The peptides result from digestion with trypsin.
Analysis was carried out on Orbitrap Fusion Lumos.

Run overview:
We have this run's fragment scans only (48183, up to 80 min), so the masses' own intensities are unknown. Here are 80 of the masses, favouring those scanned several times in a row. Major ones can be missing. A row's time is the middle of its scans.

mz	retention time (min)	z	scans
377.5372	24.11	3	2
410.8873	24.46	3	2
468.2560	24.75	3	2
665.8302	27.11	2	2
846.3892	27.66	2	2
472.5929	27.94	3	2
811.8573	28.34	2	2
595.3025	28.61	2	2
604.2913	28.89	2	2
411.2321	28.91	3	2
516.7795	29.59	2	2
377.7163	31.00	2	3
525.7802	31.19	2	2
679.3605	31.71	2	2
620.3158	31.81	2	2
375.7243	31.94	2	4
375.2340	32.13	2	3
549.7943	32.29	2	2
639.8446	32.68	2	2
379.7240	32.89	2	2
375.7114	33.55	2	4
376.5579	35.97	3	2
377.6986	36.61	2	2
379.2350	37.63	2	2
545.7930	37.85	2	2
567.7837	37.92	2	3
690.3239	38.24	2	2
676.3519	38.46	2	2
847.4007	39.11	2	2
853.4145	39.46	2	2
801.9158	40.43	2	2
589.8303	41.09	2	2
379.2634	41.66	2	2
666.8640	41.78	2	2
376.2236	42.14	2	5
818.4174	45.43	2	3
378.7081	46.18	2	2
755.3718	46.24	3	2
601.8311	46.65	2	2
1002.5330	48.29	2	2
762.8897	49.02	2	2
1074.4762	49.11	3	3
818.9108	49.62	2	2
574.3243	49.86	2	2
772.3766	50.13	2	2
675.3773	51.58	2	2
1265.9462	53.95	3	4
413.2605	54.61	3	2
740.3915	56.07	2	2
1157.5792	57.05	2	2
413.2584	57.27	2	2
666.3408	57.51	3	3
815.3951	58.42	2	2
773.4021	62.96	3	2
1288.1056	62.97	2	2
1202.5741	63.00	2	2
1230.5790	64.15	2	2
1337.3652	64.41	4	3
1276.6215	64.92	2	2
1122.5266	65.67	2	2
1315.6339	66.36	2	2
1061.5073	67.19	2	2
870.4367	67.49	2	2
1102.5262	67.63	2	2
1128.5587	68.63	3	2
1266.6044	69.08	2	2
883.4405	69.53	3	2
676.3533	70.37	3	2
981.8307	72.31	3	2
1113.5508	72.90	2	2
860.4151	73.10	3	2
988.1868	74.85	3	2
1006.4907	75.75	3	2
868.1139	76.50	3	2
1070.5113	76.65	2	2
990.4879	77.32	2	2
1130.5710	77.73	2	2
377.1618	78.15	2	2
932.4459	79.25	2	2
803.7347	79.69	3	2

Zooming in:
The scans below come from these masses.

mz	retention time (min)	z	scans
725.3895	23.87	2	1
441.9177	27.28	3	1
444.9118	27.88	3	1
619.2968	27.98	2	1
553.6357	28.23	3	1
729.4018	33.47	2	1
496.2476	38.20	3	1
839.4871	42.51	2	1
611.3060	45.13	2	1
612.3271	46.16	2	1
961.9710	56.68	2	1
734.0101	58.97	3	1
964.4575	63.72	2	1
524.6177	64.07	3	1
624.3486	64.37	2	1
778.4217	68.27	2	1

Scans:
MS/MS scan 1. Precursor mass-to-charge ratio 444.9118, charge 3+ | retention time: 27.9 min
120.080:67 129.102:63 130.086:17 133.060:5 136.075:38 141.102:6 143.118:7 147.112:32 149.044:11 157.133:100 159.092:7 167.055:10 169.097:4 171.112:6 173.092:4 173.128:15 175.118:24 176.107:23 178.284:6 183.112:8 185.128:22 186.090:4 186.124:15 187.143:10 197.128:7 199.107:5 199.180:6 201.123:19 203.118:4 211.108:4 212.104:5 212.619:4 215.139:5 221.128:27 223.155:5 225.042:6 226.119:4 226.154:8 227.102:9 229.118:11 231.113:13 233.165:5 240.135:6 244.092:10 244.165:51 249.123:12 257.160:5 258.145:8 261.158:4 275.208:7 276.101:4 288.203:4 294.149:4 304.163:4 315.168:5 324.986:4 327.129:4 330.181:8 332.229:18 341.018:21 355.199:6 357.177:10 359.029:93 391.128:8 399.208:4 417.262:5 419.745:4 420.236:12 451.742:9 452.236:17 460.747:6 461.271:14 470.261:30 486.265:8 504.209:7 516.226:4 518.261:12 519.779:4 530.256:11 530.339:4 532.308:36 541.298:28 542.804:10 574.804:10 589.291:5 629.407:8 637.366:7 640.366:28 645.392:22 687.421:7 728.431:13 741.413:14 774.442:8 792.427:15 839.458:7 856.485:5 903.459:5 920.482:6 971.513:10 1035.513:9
Peak identities: y1 +K = 147.112, y2 +K = 275.208, y3 +G = 332.229, y4 +E = 461.271, y5 +A = 532.308, y6 +I = 645.392, y7 +M(+15.99) = 792.427, y8 +Q = 920.482, y8 2+ = 460.747, y9 +D = 1035.513, y9 2+ = 518.261, y10 2+ +L = 574.804, b2 +AI = 185.128, b5 +LDQ = 541.298, y1-H2O = 129.102, y1-NH3 = 130.086, y5-NH3 2+ = 258.145, y7-CH4SO = 728.431, y8-CH4SO = 856.485, y8-NH3 = 903.459, y8-H2O 2+ = 451.742, y8-NH3 2+ = 452.236, y9-CH4SO = 971.513, y9-CH4SO 2+ = 486.265, y10-CH4SO 2+ = 542.804, a2 = 157.133, int(EGK) = 315.168, int(LDQ) = 357.177, int(DQM(+15.99)) = 391.128, int(ILDQ) = 470.261, int(LDQM(+15.99)) = 504.209
Candidates:
* AILDQM(+15.99)IAEGKK [99%]

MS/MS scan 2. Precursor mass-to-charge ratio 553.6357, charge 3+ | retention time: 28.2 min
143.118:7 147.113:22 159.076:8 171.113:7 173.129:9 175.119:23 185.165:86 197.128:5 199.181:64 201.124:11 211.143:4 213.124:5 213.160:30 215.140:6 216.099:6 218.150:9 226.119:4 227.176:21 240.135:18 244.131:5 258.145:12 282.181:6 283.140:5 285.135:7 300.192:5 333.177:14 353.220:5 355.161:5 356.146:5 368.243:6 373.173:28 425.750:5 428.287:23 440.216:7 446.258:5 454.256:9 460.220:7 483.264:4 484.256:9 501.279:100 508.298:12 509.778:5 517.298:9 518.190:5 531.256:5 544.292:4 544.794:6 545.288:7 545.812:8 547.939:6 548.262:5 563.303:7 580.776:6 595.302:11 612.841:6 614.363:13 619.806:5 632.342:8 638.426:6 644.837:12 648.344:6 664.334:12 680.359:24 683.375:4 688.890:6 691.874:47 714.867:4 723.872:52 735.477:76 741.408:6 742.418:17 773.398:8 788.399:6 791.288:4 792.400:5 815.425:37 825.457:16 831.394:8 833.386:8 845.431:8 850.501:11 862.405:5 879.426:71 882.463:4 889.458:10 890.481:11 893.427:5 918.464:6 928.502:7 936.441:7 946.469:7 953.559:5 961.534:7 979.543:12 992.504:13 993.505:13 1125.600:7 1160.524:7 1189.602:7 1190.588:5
Peak identities: y1 +R = 175.119, y4 +PTQ = 501.279, y5 +I = 614.363, y6 +Q = 742.418, y7 +M(+15.99) = 889.458, y10 +GDK = 1189.602, y10 2+ = 595.302, y11 2+ +V = 644.837, y12 2+ +A = 680.359, y13 2+ +S = 723.872, b2 +LV = 213.160, b3 +S = 300.192, y4-H2O = 483.264, y4-NH3 = 484.256, y7-CH4SO = 825.457, y8-CH4SO = 953.559, y10-CH4SO = 1125.600, y10-CH4SO 2+ = 563.303, y11-CH4SO 2+ = 612.841, y13-CH4SO 2+ = 691.874, y13-H2O 2+ = 714.867, b3-H2O = 282.181, b4-H2O = 353.220, a2 = 185.165, int(VSA-H2O) = 240.135, int(VSA) = 258.145
Candidates:
* LVSAVGDKM(+15.99)QIPTQR [99%]

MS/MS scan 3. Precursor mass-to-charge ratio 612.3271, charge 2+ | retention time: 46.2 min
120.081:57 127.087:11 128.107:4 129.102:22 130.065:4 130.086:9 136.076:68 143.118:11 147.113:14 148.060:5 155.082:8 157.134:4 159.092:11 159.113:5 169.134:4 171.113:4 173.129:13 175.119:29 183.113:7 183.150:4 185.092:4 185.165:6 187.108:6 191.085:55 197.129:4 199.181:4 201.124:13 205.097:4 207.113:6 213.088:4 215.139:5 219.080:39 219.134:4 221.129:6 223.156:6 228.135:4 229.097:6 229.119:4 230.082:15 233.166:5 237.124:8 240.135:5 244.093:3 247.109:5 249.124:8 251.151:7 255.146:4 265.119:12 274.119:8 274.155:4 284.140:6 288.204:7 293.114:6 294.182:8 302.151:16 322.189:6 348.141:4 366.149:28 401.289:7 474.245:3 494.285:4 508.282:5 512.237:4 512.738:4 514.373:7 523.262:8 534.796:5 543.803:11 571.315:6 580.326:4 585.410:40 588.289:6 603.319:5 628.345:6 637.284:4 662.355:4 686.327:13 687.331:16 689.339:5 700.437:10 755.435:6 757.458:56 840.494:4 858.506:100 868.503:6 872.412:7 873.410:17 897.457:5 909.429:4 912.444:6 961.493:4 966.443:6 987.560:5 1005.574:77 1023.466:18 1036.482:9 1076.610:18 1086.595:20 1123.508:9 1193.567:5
Peak identities: y1 +R = 175.119, y2 +I = 288.204, y3 +I = 401.289, y4 +L = 514.373, y5 +A = 585.410, y6 +D = 700.437, y7 +G = 757.458, y8 +T = 858.506, y9 +F = 1005.574, y10 +A = 1076.610, b2 +M(+15.99)A = 219.080, b3 +F = 366.149, y8-H2O = 840.494, y9-H2O = 987.560, y9-H2O 2+ = 494.285, b2-CH4SO = 155.082, b3-CH4SO = 302.151, b3-H2O = 348.141, a2 = 191.085, parent-CH4SO 2+ = 580.326, parent-H2O 2+ = 603.319, int(FT-CO) = 221.129, int(GDA) = 244.093, int(FT) = 249.124, imm(F) = 120.081
Candidates:
* M(+15.99)AFTGDALIIR [50%]
* M(+15.99)AFTGDALLIR [50%]
Mass alone cannot separate the I and L versions.

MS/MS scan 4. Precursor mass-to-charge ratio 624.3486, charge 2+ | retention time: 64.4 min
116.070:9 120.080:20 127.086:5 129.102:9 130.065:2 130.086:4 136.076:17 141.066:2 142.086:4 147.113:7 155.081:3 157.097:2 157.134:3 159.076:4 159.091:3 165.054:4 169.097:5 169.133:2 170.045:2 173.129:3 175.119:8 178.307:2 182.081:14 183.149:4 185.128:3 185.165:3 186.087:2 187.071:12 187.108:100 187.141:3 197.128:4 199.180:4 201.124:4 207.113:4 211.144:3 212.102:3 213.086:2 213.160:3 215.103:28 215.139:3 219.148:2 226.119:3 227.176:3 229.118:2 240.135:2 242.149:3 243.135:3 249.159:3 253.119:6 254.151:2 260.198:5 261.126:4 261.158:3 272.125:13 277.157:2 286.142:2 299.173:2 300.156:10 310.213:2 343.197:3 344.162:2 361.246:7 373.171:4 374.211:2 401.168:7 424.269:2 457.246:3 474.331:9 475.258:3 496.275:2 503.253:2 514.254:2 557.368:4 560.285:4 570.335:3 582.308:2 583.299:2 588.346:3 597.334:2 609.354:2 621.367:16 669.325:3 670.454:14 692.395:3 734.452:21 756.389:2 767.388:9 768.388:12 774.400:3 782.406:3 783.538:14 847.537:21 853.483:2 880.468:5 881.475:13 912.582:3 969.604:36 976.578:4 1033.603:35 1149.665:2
Peak identities: y1 +K = 147.113, y2 +L = 260.198, y3 +T = 361.246, y4 +I = 474.331, y5 +M(+15.99) = 621.367, y6 +L = 734.452, y7 +L = 847.537, y7 2+ = 424.269, y8 +E = 976.578, y9 +G = 1033.603, b2 +DV = 215.103, b3 +G = 272.125, b4 +E = 401.168, b5 +L = 514.254, y1-H2O = 129.102, y1-NH3 = 130.086, y5-CH4SO = 557.368, y6-CH4SO = 670.454, y7-CH4SO = 783.538, y8-CH4SO = 912.582, y9-CH4SO = 969.604, a2 = 187.108, a4 = 373.171, int(VG) = 157.097, int(GE-CO) = 159.076, int(GE) = 187.071, int(IT-H2O) = 197.128, int(LL-CO) = 199.180, int(IT) = 215.139, int(LL) = 227.176, int(EL) = 243.135, int(LM(+15.99)) = 261.126, int(VGE) = 286.142, int(GEL) = 300.156, int(LLM(+15.99)) = 374.211, int(LM(+15.99)IT) = 475.258, int(ELLM(+15.99)) = 503.253
Candidates:
* DVGELLM(+15.99)ITLK [99%]

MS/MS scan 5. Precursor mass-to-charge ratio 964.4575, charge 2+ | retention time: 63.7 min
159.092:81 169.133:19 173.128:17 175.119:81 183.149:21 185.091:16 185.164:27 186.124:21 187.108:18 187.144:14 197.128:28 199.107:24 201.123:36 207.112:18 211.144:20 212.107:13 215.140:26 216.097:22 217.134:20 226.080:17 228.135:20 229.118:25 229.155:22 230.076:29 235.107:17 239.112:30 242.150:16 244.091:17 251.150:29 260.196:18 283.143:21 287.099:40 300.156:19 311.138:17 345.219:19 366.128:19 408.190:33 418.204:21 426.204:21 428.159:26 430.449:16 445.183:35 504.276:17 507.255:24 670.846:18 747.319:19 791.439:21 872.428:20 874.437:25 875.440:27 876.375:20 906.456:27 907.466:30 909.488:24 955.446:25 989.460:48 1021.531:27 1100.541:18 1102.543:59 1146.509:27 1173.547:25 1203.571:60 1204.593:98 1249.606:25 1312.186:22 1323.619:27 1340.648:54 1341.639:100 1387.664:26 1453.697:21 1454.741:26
Peak identities: y1 +R = 175.119, y3 +NE = 418.204, y6 +EAE = 747.319, y7 +E = 876.375, y8 +L = 989.460, y9 +L = 1102.543, y10 +T = 1203.571, y11 +H = 1340.648, b2 +DN = 230.076, b3 +G = 287.099, y11-NH3 = 1323.619, imm(W) = 159.092, y11 iso1 = 1341.639
Candidates:
* DNGWIHTLLEEAENER isolated at M+2 [99%]

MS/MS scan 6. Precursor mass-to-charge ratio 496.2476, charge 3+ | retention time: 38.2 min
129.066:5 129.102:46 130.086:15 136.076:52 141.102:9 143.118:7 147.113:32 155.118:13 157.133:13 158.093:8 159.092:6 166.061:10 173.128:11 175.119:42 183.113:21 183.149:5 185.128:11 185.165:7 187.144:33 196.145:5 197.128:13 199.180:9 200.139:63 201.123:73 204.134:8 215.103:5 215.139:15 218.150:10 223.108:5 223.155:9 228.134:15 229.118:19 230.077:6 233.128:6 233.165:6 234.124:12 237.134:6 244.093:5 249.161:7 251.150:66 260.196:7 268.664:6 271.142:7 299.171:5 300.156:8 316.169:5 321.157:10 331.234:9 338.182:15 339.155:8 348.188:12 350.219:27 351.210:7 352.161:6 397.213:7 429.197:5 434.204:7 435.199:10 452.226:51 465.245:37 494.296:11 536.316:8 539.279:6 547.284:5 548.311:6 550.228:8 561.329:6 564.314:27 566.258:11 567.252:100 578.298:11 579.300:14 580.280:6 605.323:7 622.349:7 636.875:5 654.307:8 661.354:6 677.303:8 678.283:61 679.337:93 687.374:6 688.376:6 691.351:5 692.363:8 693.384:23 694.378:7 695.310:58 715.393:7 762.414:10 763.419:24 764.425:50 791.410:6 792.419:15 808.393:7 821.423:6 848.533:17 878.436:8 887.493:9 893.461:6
Peak identities: y1 +R = 175.119, y2 +Y = 338.182, y3 +N = 452.226, y4 +D = 567.252, y5 +Q = 695.310, y6 +L = 808.393, b2 +LH = 251.150, b3 +V = 350.219, b4 +D = 465.245, b4 2+ = 233.128, b5 +V = 564.314, b6 +D = 679.337, b7 +L = 792.419, y1-NH3 = 158.093, y2-NH3 = 321.157, y3-NH3 = 435.199, y4-NH3 = 550.228, y5-H2O = 677.303, y5-NH3 = 678.283, y5-H2O 2+ = 339.155, a2 = 223.155, a5 = 536.316, a7 = 764.425, int(DL-CO) = 201.123, int(VD) = 215.103, int(DL) = 229.118, int(DN) = 230.077, int(HV) = 237.134, int(QD) = 244.093, int(HVD) = 352.161, int(VDVD) = 429.197, imm(Y) = 136.076
Candidates:
* LHVDVDLQDNYR [99%]

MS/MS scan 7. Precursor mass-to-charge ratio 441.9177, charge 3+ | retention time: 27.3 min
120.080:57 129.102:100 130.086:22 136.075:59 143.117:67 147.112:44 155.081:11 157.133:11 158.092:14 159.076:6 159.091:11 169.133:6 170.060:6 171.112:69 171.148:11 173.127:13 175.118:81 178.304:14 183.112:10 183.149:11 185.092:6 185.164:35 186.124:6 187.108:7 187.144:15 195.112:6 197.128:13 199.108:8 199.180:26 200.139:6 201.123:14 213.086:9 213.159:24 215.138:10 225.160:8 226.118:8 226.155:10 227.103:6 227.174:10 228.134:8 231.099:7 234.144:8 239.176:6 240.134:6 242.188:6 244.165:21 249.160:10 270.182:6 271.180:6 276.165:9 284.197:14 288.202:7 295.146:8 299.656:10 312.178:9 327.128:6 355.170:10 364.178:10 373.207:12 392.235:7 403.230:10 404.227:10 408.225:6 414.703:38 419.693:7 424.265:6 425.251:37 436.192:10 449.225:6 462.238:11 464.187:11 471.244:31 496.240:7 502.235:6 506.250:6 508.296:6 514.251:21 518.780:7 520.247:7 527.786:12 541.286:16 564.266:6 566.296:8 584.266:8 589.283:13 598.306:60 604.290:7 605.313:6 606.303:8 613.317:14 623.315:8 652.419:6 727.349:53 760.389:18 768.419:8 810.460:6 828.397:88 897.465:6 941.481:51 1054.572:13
Peak identities: y1 +R = 175.118, y2 +T = 276.165, y3 +Q = 404.227, y4 +H = 541.286, y5 +G = 598.306, y5 2+ = 299.656, y6 +E = 727.349, y6 2+ = 364.178, y7 +T = 828.397, y7 2+ = 414.703, y8 +L = 941.481, y8 2+ = 471.244, y9 +L = 1054.572, y9 2+ = 527.786, b2 +VA = 171.112, b3 +V = 270.182, y1-NH3 = 158.092, y6-H2O 2+ = 355.170, y8-H2O 2+ = 462.238, y9-H2O 2+ = 518.780, a2 = 143.117, a3 = 242.188, int(AVL) = 284.197
Candidates:
* VAVLLTEGHQTR [99%]

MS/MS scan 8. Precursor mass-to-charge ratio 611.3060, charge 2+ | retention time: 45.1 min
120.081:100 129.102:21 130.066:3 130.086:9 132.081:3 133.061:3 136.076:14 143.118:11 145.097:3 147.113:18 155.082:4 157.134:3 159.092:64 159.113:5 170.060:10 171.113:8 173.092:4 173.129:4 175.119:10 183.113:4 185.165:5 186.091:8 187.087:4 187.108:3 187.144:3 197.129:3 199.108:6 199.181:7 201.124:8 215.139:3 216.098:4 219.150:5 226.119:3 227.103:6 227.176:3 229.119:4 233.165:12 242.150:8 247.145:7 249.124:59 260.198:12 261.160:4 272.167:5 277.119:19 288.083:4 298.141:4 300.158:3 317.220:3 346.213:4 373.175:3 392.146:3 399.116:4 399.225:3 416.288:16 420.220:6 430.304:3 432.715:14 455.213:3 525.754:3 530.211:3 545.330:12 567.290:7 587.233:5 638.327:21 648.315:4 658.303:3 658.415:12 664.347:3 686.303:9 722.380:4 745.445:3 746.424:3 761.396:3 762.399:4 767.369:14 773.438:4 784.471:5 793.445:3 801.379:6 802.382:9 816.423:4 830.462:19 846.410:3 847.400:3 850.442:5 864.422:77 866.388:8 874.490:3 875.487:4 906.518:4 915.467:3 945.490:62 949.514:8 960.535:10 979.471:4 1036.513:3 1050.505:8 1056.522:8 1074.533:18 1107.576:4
Peak identities: nothing assigned
Candidates: no reliable match

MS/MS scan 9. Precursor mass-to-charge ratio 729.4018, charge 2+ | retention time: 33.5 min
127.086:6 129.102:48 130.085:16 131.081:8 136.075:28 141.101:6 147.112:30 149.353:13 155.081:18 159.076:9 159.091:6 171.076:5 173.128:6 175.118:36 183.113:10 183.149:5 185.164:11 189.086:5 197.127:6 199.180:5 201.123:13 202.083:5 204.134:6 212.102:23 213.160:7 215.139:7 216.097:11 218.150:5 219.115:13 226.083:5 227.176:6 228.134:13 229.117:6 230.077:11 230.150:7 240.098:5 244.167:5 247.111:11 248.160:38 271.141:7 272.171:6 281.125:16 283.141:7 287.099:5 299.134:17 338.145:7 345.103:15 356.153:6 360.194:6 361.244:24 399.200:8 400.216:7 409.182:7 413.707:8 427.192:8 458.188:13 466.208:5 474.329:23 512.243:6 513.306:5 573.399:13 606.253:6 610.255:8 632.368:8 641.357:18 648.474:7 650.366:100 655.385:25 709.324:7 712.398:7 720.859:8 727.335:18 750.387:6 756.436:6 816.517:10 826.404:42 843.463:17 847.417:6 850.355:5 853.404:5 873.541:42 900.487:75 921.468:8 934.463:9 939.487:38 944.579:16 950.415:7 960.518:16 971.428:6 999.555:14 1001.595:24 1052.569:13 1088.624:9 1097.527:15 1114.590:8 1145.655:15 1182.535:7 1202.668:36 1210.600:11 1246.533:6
Peak identities: y1 +K = 147.112, y2 +T = 248.160, y3 +I = 361.244, y4 +I = 474.329, y5 +V = 573.399, y8 +GSV = 816.517, y9 +G = 873.541, y10 +A = 944.579, y11 +G = 1001.595, y12 +S = 1088.624, y13 +G = 1145.655, y14 +G = 1202.668, y15 2+ +P = 650.366, b2 +SA = 159.076, y1-H2O = 129.102, y1-NH3 = 130.085, y2-H2O = 230.150, y15-H2O 2+ = 641.357, a2 = 131.081, a3 = 228.134, int(GGS) = 202.083, int(PGG) = 212.102, int(SGA) = 216.097, int(APGG) = 283.141, int(PGGS) = 299.134, int(PGGSG) = 356.153, int(PGGSGA) = 427.192
Candidates:
* SAPGGSGAGGSVVIITK [99%]

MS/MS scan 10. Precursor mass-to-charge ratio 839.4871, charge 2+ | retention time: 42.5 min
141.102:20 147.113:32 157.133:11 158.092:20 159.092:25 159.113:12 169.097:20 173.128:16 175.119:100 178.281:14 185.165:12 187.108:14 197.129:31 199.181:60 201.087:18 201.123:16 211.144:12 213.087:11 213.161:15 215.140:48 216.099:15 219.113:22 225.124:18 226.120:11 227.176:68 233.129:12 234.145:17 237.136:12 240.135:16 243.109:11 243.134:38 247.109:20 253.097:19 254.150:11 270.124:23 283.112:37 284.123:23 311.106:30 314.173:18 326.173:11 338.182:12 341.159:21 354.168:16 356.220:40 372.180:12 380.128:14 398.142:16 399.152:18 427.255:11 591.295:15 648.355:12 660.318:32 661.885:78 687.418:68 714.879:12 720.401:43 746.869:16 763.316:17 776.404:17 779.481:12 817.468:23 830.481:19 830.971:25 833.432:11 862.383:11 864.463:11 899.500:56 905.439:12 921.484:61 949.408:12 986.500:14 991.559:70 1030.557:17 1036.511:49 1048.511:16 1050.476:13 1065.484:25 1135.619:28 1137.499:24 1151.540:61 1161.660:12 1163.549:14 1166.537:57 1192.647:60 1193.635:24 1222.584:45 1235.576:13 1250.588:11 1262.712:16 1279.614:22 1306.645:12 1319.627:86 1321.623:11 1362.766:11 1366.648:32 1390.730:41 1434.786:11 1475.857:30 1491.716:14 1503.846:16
Peak identities: y1 +R = 175.119, y6 = 687.418, y8 +PD = 899.500, y12 2+ = 661.885, b2 +LL = 227.176, b3 +E = 356.220, b7 = 779.481, b9 +PD = 991.559, b11 +VA = 1161.660, b12 +T = 1262.712, b14 +QI = 1503.846, y1-NH3 = 158.092, y10-NH3 = 1135.619, y11-NH3 = 1192.647, y13-NH3 = 1434.786, a2 = 199.181, a14 = 1475.857, parent-H2O 2+ = 830.481, parent-NH3 2+ = 830.971
Candidates:
* LLELGPRPDVATQIR [99%]

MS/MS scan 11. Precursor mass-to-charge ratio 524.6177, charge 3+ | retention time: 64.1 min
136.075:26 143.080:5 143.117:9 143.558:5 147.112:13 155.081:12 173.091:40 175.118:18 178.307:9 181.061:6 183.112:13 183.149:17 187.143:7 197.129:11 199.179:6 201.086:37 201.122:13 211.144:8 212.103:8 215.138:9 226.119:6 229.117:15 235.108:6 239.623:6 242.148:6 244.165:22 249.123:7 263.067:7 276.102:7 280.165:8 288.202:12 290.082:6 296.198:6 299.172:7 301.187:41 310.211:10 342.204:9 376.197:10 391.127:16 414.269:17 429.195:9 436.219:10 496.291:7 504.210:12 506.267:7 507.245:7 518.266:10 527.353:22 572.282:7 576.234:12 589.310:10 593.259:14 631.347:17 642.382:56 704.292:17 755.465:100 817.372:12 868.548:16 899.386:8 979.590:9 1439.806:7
Peak identities: y1 +K = 147.112, y2 +P = 244.165, y3 +G = 301.187, y4 +L = 414.269, y5 +L = 527.353, y6 +D = 642.382, y7 +L = 755.465, y8 +I = 868.548, b2 +AE = 201.086, b4 +ID = 429.195, b5 +M(+15.99) = 576.234, b6 +Q = 704.292, b7 +I = 817.372, y9-NH3 = 979.590, a2 = 173.091, int(GP) = 155.081, int(ID-CO) = 201.122, int(ID) = 229.117, int(QI) = 242.148, int(DM(+15.99)) = 263.067, int(M(+15.99)Q) = 276.102, int(ILD) = 342.204, int(DM(+15.99)Q) = 391.127, int(IDM(+15.99)Q) = 504.210
Candidates:
* AEIDM(+15.99)QILDLLGPK [99%]

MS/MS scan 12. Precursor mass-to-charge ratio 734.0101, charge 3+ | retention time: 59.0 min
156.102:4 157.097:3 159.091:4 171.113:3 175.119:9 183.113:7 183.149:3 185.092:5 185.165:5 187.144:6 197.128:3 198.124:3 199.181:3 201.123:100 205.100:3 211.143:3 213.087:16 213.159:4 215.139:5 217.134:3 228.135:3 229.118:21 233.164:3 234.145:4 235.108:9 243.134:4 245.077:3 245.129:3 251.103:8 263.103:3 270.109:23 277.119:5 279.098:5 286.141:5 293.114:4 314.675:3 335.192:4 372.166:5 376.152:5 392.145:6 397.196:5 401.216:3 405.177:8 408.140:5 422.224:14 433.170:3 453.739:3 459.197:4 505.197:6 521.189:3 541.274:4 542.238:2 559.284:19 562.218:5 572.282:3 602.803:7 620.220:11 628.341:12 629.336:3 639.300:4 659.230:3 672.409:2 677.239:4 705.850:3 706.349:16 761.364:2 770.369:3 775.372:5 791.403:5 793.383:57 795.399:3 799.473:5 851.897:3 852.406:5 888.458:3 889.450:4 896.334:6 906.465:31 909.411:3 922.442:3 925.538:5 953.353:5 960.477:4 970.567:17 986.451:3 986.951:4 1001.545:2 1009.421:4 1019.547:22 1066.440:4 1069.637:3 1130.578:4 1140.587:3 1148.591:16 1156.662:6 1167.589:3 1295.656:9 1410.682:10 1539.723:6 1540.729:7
Peak identities: y2 +SK = 234.145, y3 +T = 335.192, y4 +S = 422.224, y5 +H = 559.284, y6 +F = 706.349, y7 +S = 793.383, y7 2+ = 397.196, y8 +I = 906.465, y8 2+ = 453.739, y9 +L = 1019.547, y10 +E = 1148.591, y11 +F = 1295.656, y12 +D = 1410.682, y12 2+ = 705.850, y13 +E = 1539.723, y13 2+ = 770.369, y14 2+ +Y = 851.897, y15 2+ +D = 909.411, y17 2+ +GP = 986.451, b2 +DL = 229.118, b3 +G = 286.141, y5-H2O = 541.274, y7-H2O = 775.372, y8-H2O = 888.458, y8-NH3 = 889.450, y9-H2O = 1001.545, y10-H2O = 1130.578, y13-H2O 2+ = 761.364, a2 = 201.123, int(LG) = 171.113, int(PD-CO) = 185.092, int(PD) = 213.087, int(EL-CO) = 215.139, int(SF) = 235.108, int(EL) = 243.134, int(ED) = 245.077, int(DY-CO) = 251.103, int(DF) = 263.103, int(GPD) = 270.109, int(FE) = 277.119, int(DY) = 279.098, int(YE) = 293.114, int(SFH) = 372.166, int(PDY) = 376.152, int(EDF) = 392.145, int(DYE) = 408.140, int(GPDY) = 433.170, int(SFHS) = 459.197, int(EDFE) = 521.189, int(PDYED) = 620.220, y17 2+ iso1 = 986.951, y13 iso1 = 1540.729
Candidates:
* DLGPDYEDFELISFHSTSK [99%]

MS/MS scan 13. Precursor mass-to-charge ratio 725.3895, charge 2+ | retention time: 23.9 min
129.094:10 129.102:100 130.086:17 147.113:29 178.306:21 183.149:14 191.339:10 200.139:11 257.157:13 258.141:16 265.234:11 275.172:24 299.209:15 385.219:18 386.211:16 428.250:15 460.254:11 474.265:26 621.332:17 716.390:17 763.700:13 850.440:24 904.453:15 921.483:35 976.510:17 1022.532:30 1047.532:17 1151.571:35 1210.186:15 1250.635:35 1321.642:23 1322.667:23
Peak identities: nothing assigned
Candidates: unidentified

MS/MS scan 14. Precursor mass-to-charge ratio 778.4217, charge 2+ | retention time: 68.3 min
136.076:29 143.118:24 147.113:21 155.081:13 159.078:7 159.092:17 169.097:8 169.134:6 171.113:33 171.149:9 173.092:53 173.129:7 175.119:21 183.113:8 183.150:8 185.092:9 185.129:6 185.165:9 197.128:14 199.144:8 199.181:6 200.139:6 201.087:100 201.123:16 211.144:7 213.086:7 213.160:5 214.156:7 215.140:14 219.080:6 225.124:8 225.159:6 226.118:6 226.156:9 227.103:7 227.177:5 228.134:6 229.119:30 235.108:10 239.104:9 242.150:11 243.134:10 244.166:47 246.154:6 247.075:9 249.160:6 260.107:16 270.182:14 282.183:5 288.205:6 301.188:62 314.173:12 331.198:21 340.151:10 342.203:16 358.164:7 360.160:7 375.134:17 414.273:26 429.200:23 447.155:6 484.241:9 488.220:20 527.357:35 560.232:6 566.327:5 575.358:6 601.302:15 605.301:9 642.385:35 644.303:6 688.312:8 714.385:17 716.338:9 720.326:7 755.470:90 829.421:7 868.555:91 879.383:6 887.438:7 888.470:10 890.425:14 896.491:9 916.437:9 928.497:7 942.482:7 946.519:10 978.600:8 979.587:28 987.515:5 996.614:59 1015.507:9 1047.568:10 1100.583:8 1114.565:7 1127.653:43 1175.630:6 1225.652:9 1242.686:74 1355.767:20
Relative to scan 11, this peptide measures about 16.00 Da lighter. Shared peaks include scan 11's y1, y2, y3, y4, y5, y6, y7 and y8.
Peak identities: y1 +K = 147.113, y2 +P = 244.166, y3 +G = 301.188, y4 +L = 414.273, y5 +L = 527.357, y6 +D = 642.385, y7 +L = 755.470, y8 +I = 868.555, y9 +Q = 996.614, y10 +M = 1127.653, y11 +D = 1242.686, y12 +I = 1355.767, b2 +AE = 201.087, b3 +I = 314.173, b4 +D = 429.200, y2-H2O = 226.156, y9-H2O = 978.600, y9-NH3 = 979.587, y11-NH3 = 1225.652, a2 = 173.092, int(LG-CO) = 143.118, int(GP) = 155.081, int(LG) = 171.113, int(IL-CO) = 199.181, int(ID-CO) = 201.123, int(QI-CO) = 214.156, int(EI-CO) = 215.140, int(DM-CO) = 219.080, int(EI-H2O) = 225.124, int(IL) = 227.177, int(ID) = 229.119, int(QI) = 242.150, int(EI) = 243.134, int(DM) = 247.075, int(MQ) = 260.107, int(EID-H2O) = 340.151, int(ILD) = 342.203, int(EID) = 358.164, int(IDM) = 360.160, int(DMQ) = 375.134, int(IDMQ) = 488.220
Candidates:
* AEIDMQILDLLGPK [99%]

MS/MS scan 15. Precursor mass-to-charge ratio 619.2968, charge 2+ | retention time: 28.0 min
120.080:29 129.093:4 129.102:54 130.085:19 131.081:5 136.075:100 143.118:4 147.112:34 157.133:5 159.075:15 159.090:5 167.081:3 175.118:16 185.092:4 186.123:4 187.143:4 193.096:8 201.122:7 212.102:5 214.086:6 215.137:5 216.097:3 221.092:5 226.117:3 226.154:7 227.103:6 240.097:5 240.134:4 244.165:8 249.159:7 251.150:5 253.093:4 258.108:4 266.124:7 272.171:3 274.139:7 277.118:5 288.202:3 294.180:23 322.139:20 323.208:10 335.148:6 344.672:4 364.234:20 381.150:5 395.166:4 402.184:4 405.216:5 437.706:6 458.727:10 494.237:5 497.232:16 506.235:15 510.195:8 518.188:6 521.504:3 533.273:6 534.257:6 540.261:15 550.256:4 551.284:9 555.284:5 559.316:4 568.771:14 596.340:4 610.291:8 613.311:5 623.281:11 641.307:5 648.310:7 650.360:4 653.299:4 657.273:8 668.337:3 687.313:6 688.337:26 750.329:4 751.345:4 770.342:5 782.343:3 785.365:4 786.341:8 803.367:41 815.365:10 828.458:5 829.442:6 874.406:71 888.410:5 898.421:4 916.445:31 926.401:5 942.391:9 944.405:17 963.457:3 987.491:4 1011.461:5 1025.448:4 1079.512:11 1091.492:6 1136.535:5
Peak identities: y1 +K = 147.112, y2 +F = 294.180, y4 +QE = 551.284, y5 +H = 688.337, y5 2+ = 344.672, y6 +D = 803.367, y6 2+ = 402.184, y7 +L = 916.445, y7 2+ = 458.727, y8 +Y = 1079.512, y8 2+ = 540.261, y9 +G = 1136.535, y9 2+ = 568.771, b2 +TG = 159.075, b3 +Y = 322.139, b5 +LD = 550.256, b6 +H = 687.313, b7 +Q = 815.365, b8 +E = 944.405, y1-H2O = 129.102, y1-NH3 = 130.085, y3-H2O = 405.216, y4-H2O = 533.273, y4-NH3 = 534.257, y6-H2O = 785.365, y6-NH3 = 786.341, b6-H2O 2+ = 335.148, b8-H2O = 926.401, a2 = 131.081, parent-H2O 2+ = 610.291, int(GY-CO) = 193.096, int(GY) = 221.092, int(QE-H2O) = 240.097, int(DH) = 253.093, int(QE) = 258.108, int(HQ) = 266.124, int(EF) = 277.118, int(DHQ) = 381.150, int(HQE) = 395.166, int(LDHQ) = 494.237, int(DHQE) = 510.195, imm(F) = 120.080, imm(Y) = 136.075
Candidates:
* TGYLDHQEFK [99%]

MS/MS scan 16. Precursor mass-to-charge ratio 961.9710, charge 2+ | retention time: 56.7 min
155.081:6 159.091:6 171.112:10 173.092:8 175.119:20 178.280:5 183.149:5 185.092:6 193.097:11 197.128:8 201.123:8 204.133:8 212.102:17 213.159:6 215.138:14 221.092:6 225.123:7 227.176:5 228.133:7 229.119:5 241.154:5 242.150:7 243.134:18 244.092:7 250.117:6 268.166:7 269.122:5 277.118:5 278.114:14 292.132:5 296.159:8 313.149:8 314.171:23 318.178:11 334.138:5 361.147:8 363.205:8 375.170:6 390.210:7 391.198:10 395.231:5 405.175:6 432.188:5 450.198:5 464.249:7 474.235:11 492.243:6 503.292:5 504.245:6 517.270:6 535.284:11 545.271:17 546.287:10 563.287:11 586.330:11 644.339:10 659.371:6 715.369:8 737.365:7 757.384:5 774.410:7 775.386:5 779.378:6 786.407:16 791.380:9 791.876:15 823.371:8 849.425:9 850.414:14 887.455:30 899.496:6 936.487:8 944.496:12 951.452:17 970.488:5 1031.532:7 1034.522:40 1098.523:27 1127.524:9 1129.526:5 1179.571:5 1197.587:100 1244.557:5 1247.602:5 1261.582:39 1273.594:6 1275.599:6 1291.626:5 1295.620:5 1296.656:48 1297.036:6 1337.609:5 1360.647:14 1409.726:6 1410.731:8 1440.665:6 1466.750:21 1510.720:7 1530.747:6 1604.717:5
Peak identities: y1 +R = 175.119, y3 +NT = 390.210, y4 +L = 503.292, y6 +EM(+15.99) = 779.378, y7 +A = 850.414, y8 +T = 951.452, y9 +F = 1098.523, y10 +Y = 1261.582, y11 +V = 1360.647, y12 2+ +L = 737.365, y13 +G = 1530.747, b2 +AT = 173.092, b5 +GYG = 450.198, b6 +L = 563.287, b12 = 1273.594, y5-CH4SO = 586.330, y6-CH4SO = 715.369, y7-CH4SO = 786.407, y8-CH4SO = 887.455, y9-CH4SO = 1034.522, y10-CH4SO = 1197.587, y10-NH3 = 1244.557, y11-CH4SO = 1296.656, y13-CH4SO = 1466.750, y13-NH3 2+ = 757.384, b2-H2O = 155.081, b3-H2O = 212.102, b4-H2O = 375.170, b5-H2O = 432.188, b6-H2O = 545.271, b7-H2O = 644.339, a6 = 535.284, int(GYG) = 278.114, int(GYGL) = 391.198
Candidates:
* ATGYGLVYFTAEM(+15.99)LNTR [99%]

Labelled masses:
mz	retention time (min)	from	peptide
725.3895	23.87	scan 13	unassigned
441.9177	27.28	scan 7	VAVLLTEGHQTR
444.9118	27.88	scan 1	AILDQM(+15.99)IAEGKK
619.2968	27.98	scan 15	TGYLDHQEFK
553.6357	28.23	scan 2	LVSAVGDKM(+15.99)QIPTQR
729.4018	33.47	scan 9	SAPGGSGAGGSVVIITK
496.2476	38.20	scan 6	LHVDVDLQDNYR
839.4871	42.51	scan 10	LLELGPRPDVATQIR
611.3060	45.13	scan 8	unassigned
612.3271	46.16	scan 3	M(+15.99)AFTGDALIIR (I or L uncertain)
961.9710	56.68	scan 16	ATGYGLVYFTAEM(+15.99)LNTR
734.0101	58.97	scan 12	DLGPDYEDFELISFHSTSK
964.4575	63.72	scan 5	DNGWIHTLLEEAENER isolated at M+2
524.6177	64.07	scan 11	AEIDM(+15.99)QILDLLGPK
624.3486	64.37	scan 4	DVGELLM(+15.99)ITLK
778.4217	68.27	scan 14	AEIDMQILDLLGPK